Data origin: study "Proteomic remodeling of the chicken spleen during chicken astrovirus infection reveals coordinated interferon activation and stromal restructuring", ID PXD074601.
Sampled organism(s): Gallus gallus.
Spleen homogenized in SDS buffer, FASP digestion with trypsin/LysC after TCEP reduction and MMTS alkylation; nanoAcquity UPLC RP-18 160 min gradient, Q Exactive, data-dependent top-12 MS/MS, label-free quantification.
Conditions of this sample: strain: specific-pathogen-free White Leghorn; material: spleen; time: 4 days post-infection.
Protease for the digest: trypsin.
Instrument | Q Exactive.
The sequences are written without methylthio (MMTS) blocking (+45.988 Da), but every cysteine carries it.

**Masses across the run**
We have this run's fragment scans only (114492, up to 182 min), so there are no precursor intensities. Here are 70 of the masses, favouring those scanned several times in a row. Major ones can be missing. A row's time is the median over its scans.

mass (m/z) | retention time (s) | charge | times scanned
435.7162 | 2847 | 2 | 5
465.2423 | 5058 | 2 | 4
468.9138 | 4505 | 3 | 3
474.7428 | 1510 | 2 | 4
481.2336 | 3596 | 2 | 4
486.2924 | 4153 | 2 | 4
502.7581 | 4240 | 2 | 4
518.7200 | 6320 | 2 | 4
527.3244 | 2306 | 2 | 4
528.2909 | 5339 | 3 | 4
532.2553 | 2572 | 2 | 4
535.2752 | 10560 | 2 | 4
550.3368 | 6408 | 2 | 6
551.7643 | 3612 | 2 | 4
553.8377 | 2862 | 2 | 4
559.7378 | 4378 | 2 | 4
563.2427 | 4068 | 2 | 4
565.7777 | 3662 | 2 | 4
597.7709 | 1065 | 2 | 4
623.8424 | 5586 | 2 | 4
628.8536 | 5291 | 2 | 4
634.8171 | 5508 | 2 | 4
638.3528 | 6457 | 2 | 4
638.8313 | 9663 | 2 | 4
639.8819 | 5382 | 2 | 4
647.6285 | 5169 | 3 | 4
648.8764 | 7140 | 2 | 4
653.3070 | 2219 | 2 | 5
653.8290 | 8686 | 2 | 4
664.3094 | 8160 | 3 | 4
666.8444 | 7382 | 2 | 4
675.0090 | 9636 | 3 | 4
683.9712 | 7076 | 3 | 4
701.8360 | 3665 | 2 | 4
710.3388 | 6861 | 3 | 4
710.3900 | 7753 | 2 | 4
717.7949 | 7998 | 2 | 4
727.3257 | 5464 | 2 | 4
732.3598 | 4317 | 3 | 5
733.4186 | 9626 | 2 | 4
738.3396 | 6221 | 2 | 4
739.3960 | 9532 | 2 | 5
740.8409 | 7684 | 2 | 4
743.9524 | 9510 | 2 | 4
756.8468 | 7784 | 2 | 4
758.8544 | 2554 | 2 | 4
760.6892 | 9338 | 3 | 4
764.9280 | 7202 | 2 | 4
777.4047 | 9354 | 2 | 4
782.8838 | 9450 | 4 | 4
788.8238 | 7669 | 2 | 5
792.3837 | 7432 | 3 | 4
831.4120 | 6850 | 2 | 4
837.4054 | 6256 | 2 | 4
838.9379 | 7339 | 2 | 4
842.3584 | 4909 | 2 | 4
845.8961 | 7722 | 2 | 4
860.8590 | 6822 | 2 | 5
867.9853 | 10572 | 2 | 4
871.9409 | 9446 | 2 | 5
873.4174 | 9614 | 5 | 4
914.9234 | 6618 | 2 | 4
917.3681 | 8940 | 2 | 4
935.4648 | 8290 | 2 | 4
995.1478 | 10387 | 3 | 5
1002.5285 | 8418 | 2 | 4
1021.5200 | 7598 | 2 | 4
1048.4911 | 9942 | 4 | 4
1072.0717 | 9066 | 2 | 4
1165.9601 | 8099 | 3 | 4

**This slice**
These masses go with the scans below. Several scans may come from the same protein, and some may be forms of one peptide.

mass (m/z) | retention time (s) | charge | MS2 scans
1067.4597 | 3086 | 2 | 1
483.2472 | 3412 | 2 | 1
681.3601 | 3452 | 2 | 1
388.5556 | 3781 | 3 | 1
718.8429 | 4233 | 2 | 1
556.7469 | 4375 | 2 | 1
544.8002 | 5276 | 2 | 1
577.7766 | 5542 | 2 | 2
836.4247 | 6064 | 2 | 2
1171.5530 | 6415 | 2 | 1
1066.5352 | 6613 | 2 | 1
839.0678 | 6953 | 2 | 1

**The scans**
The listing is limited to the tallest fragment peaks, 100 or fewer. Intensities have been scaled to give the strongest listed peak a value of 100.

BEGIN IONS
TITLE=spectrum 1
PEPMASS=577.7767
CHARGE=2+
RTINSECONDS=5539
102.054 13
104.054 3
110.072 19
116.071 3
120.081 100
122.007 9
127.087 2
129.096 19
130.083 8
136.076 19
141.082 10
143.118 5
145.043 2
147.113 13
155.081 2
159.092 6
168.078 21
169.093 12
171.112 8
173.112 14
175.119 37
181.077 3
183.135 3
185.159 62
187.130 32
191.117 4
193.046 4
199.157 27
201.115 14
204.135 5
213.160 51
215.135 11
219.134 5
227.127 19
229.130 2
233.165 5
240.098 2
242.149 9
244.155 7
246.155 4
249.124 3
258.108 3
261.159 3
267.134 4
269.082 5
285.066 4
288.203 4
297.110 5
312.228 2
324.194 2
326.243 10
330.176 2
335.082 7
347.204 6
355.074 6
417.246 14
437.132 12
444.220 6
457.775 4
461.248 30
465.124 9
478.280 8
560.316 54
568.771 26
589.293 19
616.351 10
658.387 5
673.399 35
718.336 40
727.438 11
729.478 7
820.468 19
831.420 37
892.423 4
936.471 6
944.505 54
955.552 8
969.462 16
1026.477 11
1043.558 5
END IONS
Interpreted peaks: imm(F) (120.081), b2-H2O (168.078), y1 (175.119), y2-NH3 (229.130), y2 (246.155), y3-NH3 (330.176), b3 (335.082), y3 (347.204), y4-NH3 (444.220), y4 (461.248), b4-NH3 (465.124), y5 (560.316), parent-H2O^2 (568.771), y6 (673.399), y7 (820.468), y8 (969.462), y9 (1026.477)
Peptide: QGCFLVNTAR (0.99)
Protein: C-terminal binding protein-like (CTBPL, A0A8V0YGR7)

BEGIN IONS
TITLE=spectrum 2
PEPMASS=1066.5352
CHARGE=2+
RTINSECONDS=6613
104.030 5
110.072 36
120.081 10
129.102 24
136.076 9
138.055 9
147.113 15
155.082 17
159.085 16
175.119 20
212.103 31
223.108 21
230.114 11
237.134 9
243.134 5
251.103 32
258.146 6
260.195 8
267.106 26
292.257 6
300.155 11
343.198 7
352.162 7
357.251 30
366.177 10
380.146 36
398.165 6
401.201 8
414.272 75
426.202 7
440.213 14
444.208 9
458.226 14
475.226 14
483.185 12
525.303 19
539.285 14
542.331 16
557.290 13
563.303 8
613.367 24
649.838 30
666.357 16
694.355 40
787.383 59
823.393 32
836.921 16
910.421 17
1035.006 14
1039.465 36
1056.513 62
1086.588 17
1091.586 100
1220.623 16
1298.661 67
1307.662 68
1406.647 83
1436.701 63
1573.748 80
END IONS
Interpreted peaks: imm(H) (110.072), imm(F) (120.081), y1-H2O (129.102), y1 (147.113), internal-GP (155.082), b3-H2O (212.103), b3 (230.114), internal-VH (237.134), y2 (260.195), internal-HE (267.106), internal-ALD (300.155), b4 (343.198), internal-DVH (352.162), y3 (357.251), internal-VHE (366.177), internal-TALD (401.201), y4 (414.272), b5-H2O (440.213), b5 (458.226), internal-HESE (483.185), y5-NH3 (525.303), b6-H2O (539.285), y5 (542.331), b6 (557.290), y6 (613.367), a7 (666.357), b7 (694.355), y14^2 (787.383), b8 (823.393), y15^2 (836.921), b9 (910.421), b10 (1039.465), parent-H2O^2 (1056.513), y10 (1091.586), y11 (1220.623), y12 (1307.662), y13 (1436.701), y14 (1573.748)
Peptide: GTALDVHESEPFSFAQGPLK via the M+2 peak (0.99)
Protein: C-terminal binding protein-like (CTBPL, A0A8V0YGR7)

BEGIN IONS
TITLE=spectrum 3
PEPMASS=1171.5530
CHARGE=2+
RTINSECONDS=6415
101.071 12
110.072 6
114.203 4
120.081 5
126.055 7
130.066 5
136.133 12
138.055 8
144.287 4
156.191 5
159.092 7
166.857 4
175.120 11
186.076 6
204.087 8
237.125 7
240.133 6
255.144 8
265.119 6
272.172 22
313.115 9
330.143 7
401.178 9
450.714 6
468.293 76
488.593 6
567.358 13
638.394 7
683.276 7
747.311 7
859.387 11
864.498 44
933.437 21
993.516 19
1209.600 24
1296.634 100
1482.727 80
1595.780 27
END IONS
Interpreted peaks: imm(Q) (101.071), imm(W) (159.092), y1 (175.120), y2-NH3 (255.144), y2 (272.172), b3-NH3 (313.115), b3 (330.143), b4 (401.178), y4 (468.293), y5 (567.358), y6 (638.394), b8 (859.387), y8 (864.498), y11 (1209.600), y12 (1296.634), y13 (1482.727), y14 (1595.780)
Peptide: SNQAEDTLWSSEEPEAVPVPR via the M+1 peak (0.99)
Protein: Family with sequence similarity 21 member C (FAM21C, A0A8V0ZGB1)

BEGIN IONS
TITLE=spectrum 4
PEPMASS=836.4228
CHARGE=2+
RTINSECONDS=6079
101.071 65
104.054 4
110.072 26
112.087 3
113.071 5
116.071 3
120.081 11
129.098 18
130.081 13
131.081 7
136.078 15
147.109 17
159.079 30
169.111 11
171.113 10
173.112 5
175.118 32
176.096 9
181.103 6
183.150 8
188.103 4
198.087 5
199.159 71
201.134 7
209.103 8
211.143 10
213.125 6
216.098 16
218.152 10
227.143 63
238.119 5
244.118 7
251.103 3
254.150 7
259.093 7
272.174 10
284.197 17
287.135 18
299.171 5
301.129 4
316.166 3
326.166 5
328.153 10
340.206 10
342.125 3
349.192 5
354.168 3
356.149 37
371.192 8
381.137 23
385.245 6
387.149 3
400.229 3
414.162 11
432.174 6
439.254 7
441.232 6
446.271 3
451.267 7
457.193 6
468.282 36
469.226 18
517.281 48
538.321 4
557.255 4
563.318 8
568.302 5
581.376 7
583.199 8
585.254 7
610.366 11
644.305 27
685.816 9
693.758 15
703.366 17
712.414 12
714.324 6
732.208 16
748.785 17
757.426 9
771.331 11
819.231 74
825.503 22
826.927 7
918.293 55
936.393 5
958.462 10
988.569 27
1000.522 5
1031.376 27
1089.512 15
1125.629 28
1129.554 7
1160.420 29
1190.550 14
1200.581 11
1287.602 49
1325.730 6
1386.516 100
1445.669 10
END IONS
Interpreted peaks: imm(Q) (101.071), imm(M) (104.054), y2 (218.152), b3 (284.197), y3 (349.192), b4 (385.245), y5 (517.281), y11^2 (644.305), y12-H2O^2 (685.816), y6 (703.366), y13-H2O^2 (714.324), y9 (1089.512), y10 (1190.550), y11 (1287.602), y13 (1445.669)
Peptide: LLGTPTEEQWPAMAK (0.99)
Protein: Cell division protein kinase 5 (CDK5, A0A8V1A7M2)

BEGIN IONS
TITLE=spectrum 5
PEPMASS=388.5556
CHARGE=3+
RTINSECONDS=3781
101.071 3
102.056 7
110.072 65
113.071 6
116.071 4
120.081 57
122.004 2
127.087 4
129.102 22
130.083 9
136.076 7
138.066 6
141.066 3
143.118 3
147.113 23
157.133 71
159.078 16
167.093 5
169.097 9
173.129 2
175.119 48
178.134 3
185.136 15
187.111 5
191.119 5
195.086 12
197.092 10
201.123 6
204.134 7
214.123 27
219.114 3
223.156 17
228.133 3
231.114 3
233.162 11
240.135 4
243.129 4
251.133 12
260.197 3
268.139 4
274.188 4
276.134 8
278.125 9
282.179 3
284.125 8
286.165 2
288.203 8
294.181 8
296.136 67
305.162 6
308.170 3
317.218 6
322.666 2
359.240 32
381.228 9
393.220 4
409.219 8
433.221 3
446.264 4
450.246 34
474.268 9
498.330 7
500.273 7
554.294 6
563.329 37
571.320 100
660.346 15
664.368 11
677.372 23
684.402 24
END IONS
Interpreted peaks: imm(H) (110.072), a2 (157.133), y1 (175.119), internal-TGH-H2O (278.125), internal-PDA (284.125), y5^2 (286.165), y2 (288.203), internal-TGH (296.136), internal-GHI (308.170), y3 (359.240), internal-ITGH (409.219), y4 (474.268), y5-NH3 (554.294), y5 (571.320), y6 (684.402)
Peptide: AITGHIPDALR (0.99)
Protein: C-terminal binding protein-like (CTBPL, A0A8V0YGR7)

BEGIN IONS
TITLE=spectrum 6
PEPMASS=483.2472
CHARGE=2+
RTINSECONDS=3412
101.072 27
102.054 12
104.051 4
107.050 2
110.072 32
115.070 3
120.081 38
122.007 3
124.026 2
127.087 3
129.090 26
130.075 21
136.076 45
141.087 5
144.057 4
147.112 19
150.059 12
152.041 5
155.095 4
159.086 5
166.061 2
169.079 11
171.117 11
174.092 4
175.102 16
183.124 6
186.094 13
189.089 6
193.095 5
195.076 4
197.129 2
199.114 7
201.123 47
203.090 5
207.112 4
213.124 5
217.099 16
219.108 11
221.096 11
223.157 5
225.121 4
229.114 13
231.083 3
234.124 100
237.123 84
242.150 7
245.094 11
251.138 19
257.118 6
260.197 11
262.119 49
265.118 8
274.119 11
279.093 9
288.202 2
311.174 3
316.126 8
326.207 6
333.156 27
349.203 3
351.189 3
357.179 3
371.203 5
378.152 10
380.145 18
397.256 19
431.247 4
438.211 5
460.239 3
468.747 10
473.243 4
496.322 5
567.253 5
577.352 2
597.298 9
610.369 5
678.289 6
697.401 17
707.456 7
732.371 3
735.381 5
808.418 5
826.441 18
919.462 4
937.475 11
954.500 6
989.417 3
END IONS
Interpreted peaks: -
Peptide: unknown

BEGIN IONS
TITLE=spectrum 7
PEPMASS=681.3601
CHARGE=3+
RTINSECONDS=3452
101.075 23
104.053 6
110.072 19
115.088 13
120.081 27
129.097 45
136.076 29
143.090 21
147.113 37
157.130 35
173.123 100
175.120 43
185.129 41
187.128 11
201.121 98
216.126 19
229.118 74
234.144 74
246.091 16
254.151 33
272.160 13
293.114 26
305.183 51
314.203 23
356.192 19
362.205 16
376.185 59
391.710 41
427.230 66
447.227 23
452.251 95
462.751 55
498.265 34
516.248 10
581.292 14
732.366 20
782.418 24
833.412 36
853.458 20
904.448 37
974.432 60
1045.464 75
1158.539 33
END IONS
Interpreted peaks: y1 (147.113), b2 (185.129), y2-NH3 (201.121), y3 (305.183), y4 (362.205), y7 (732.366), b8 (782.418), y8 (833.412), b9 (853.458), y9 (904.448)
Peptide: LAQQQAAAAAAAAATNQQGSAK via the M+1 peak (0.90)
Protein: Transducin beta like 1X receptor 1 (TBL1XR1, A0A8V0Z5V6)

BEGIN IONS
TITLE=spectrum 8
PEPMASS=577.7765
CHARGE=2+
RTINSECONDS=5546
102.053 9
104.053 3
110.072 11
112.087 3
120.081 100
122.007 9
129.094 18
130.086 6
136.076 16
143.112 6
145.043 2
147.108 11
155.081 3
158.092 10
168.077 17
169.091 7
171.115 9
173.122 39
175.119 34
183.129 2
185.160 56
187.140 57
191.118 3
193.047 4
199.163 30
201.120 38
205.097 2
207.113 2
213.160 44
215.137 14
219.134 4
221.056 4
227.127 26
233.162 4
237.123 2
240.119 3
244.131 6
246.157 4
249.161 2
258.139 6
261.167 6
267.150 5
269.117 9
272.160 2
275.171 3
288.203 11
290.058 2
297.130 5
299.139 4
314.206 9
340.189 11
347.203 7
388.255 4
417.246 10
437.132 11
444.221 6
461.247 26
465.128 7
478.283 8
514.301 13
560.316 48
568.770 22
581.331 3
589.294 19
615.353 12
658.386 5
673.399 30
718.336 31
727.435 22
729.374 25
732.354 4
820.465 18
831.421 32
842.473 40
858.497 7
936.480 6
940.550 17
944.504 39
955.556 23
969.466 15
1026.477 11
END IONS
Same precursor as scan 1 and at about the same time. The peaks in common include scan 1's y1, y2, y3, y4, y5, y6, y7 and y8.
Interpreted peaks: imm(R-NH3) (112.087), imm(F) (120.081), a2 (158.092), b2-H2O (168.077), y1 (175.119), y2 (246.157), y3 (347.203), y4-NH3 (444.221), y4 (461.247), b4-NH3 (465.128), y5 (560.316), parent-H2O^2 (568.770), y6 (673.399), y7 (820.465), y8 (969.466)
Peptide: QGCFLVNTAR (0.99)
Protein: C-terminal binding protein-like (CTBPL, A0A8V0YGR7)

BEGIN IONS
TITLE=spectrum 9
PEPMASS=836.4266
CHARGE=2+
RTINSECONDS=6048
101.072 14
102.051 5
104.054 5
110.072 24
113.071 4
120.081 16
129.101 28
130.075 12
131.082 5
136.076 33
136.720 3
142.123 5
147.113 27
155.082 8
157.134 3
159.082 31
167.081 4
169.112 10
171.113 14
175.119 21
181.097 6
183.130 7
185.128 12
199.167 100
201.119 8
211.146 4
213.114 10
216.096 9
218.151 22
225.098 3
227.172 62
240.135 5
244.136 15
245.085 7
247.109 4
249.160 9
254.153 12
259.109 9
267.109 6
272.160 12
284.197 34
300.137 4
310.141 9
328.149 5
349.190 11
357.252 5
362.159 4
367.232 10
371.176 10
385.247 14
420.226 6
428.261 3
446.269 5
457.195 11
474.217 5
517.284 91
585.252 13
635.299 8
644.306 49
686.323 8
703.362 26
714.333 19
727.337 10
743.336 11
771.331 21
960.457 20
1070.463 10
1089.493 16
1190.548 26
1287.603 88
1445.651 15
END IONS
The same precursor as scan 4. Shared peaks include that scan's y3, y5, y6, y9, y10, y11, y11^2 and y13.
Interpreted peaks: imm(Q) (101.072), imm(M) (104.054), y1-H2O (129.101), y1 (147.113), internal-LG (171.113), y2 (218.151), b2 (227.172), internal-LGT (272.160), b3 (284.197), internal-PAM (300.137), internal-PTE-H2O (310.141), internal-PTE (328.149), y3 (349.190), a4 (357.252), b4-H2O (367.232), internal-PAMA (371.176), b4 (385.247), y4 (420.226), internal-PTEE (457.195), y5 (517.284), internal-PTEEQ (585.252), y11-H2O^2 (635.299), y11^2 (644.306), y6-NH3 (686.323), y6 (703.362), y13-H2O^2 (714.333), internal-PTEEQW (771.331), y8 (960.457), y9 (1089.493), y10 (1190.548), y11 (1287.603), y13 (1445.651)
Peptide: LLGTPTEEQWPAMAK (0.99)
Protein: Cell division protein kinase 5 (CDK5, A0A8V1A7M2)

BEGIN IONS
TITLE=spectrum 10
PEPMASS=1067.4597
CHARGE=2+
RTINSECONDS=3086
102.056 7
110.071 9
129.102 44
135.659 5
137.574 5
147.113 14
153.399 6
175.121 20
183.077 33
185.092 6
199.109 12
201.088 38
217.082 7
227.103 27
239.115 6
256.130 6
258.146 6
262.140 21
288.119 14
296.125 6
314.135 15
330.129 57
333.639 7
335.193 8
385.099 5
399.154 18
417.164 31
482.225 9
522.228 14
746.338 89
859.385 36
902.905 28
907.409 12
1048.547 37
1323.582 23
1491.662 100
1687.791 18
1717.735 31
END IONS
Interpreted peaks: a1 (102.056), y1-H2O (129.102), y1 (147.113), b2-H2O (183.077), internal-SP (185.092), internal-PE-CO (199.109), b2 (201.088), internal-ES (217.082), internal-PE (227.103), internal-PAS (256.130), internal-KE (258.146), y2 (262.140), internal-AES (288.119), internal-ESP-H2O (296.125), internal-ESP (314.135), b3 (330.129), b4-H2O (399.154), b4 (417.164), internal-PEPAS (482.225), y4 (522.228), y13^2 (746.338), y15^2 (859.385), y16^2 (902.905), y7 (907.409), y11 (1323.582), y13 (1491.662), y15 (1717.735)
Peptide: (ac)-SAESPEPASAEEQKEMEDK (0.99)
Protein: cAMP-regulated phosphoprotein 19 (ARPP19, Q5ZLY8)

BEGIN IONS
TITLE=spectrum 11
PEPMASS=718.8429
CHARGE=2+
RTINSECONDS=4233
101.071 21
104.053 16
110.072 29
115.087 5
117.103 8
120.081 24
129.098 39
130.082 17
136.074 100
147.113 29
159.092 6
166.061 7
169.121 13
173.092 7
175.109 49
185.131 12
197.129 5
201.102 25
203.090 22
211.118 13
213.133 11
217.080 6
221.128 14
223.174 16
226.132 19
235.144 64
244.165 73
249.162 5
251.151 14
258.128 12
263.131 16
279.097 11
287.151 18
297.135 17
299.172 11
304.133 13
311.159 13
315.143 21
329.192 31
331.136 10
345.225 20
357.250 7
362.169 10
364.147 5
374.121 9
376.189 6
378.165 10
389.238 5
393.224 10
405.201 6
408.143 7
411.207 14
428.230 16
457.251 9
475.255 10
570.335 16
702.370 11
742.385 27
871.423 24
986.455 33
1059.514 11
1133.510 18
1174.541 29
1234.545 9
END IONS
Interpreted peaks: imm(Y) (136.074), y1 (147.113), a2 (235.144), y2 (244.165), y3 (357.250), internal-DEE (374.121), b3 (378.165), y6 (702.370), y9 (1059.514), y10 (1174.541)
Peptide: VYDEEVEESIPK (0.99)
Protein: Family with sequence similarity 21 member C (FAM21C, A0A8V0ZGB1)
Further peaks fit a co-eluting peptide: MATFDEGDIQPGR/2 at m/z 718.83, with b3 (304.133), y3 (329.192), y4 (457.251), y5 (570.335), y7 (742.385), y8 (871.423), y9 (986.455)

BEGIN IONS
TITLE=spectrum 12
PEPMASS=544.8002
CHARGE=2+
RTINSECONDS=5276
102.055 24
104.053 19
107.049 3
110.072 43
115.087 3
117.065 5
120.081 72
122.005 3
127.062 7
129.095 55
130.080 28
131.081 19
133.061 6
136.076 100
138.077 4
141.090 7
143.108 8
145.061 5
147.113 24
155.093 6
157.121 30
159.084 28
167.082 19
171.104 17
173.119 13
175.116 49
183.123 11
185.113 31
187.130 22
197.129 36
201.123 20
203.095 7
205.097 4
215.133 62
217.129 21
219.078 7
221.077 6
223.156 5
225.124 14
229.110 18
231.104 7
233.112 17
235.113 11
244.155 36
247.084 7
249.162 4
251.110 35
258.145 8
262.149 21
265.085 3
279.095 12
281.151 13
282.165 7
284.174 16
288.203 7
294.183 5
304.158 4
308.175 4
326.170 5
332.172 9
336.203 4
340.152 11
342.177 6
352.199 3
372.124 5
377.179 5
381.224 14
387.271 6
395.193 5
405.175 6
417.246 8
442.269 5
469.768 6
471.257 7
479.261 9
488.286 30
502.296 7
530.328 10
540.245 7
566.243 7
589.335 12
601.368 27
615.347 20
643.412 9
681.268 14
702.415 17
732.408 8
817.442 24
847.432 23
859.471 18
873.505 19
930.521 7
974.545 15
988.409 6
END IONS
Interpreted peaks: a2 (131.081), y1 (175.116), y2 (288.203), y3 (387.271), y4 (502.296), y5 (601.368), y6 (702.415), y7 (817.442), y8 (930.521)
Peptide: SALDTVDVLR (0.90)
Protein: NEDD4 binding protein 2 (N4BP2, A0A8V0YUT0)

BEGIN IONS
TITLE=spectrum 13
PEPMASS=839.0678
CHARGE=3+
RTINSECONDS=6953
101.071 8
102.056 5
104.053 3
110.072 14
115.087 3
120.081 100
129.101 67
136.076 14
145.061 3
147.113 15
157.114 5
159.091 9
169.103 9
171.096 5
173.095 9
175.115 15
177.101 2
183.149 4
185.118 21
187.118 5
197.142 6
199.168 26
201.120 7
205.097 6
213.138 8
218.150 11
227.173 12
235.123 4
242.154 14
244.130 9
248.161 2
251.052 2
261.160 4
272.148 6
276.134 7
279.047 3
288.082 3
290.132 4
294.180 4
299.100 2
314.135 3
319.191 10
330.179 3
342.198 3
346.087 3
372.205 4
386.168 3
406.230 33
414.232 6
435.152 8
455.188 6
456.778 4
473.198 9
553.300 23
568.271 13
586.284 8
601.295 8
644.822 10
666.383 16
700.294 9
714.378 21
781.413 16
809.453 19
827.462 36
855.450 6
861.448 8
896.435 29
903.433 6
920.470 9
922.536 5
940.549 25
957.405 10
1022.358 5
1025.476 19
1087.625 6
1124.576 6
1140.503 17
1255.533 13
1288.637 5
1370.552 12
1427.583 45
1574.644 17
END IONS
Interpreted peaks: imm(E) (102.056), imm(F) (120.081), y1-H2O (129.101), internal-SG (145.061), y1 (147.113), internal-FG-CO (177.101), y2-NH3 (201.120), internal-FG (205.097), y2 (218.150), b2 (227.173), internal-IF (261.160), internal-GDD (288.082), y3 (319.191), internal-DDD (346.087), internal-PSSGG (386.168), y4 (406.230), b9^2 (414.232), internal-FGDD (435.152), internal-PSSGGS (473.198), y5 (553.300), y6 (666.383), y7 (781.413), b9-H2O (809.453), b9 (827.462), y8 (896.435), b10-H2O (922.536), b10 (940.549), y9 (1025.476), b11 (1087.625), y10 (1140.503), y11 (1255.533), y12 (1370.552), y13 (1427.583), y14 (1574.644)
Peptide: ILKPSSGGSIFGDDDEDDLFSTAK via the M+1 peak (0.99)
Protein: Family with sequence similarity 21 member C (FAM21C, A0A8V0ZGB1)

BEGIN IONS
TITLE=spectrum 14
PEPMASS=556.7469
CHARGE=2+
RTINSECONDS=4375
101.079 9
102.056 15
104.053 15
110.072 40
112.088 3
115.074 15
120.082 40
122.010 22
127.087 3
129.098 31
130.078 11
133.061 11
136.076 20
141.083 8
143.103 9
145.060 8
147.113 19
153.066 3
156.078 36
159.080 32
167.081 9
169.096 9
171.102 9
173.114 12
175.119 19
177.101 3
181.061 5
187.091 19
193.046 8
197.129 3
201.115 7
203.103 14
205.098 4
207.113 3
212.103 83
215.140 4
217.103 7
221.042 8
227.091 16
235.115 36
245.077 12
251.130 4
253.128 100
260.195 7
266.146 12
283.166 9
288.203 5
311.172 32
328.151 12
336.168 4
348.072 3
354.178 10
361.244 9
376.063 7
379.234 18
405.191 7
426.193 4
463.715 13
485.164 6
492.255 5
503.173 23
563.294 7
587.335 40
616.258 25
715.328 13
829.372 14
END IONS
Interpreted peaks: imm(H) (110.072), y1 (156.078), y2 (253.128), internal-PNV (311.172), y3-H2O (336.168), y3 (354.178), y8^2 (463.715), y4-H2O (485.164), y4 (503.173), y5 (616.258), y6 (715.328), y7 (829.372)
Peptide: DAPNVICTPH (0.99)
Protein: C-terminal binding protein-like (CTBPL, A0A8V0YGR7)

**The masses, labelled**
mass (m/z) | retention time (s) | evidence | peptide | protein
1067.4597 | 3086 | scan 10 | (ac)-SAESPEPASAEEQKEMEDK | ARPP19
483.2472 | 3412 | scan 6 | unlabelled | -
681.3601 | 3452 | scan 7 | LAQQQAAAAAAAAATNQQGSAK via the M+1 peak | TBL1XR1
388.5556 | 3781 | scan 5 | AITGHIPDALR | CTBPL
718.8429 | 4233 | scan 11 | VYDEEVEESIPK | FAM21C
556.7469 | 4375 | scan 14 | DAPNVICTPH | CTBPL
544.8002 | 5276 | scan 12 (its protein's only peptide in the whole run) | SALDTVDVLR | N4BP2 (rests on one peptide)
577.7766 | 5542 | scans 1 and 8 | QGCFLVNTAR | CTBPL
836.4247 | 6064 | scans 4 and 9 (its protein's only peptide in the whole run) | LLGTPTEEQWPAMAK | CDK5 (rests on one peptide)
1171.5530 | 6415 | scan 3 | SNQAEDTLWSSEEPEAVPVPR via the M+1 peak | FAM21C
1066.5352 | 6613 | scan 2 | GTALDVHESEPFSFAQGPLK via the M+2 peak | CTBPL
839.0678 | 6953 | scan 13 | ILKPSSGGSIFGDDDEDDLFSTAK via the M+1 peak | FAM21C

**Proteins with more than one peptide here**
- Scans 1, 2, 5, 8 and 14: 4 peptides of C-terminal binding protein-like (CTBPL, A0A8V0YGR7). These scans cover residues 294-303, 323-352 and 375-385 of its 474 residues.
- Scans 3, 11 and 13: 3 peptides of Family with sequence similarity 21 member C (FAM21C, A0A8V0ZGB1). These scans cover residues 113-124, 746-766 and 882-905 of its 1344 residues.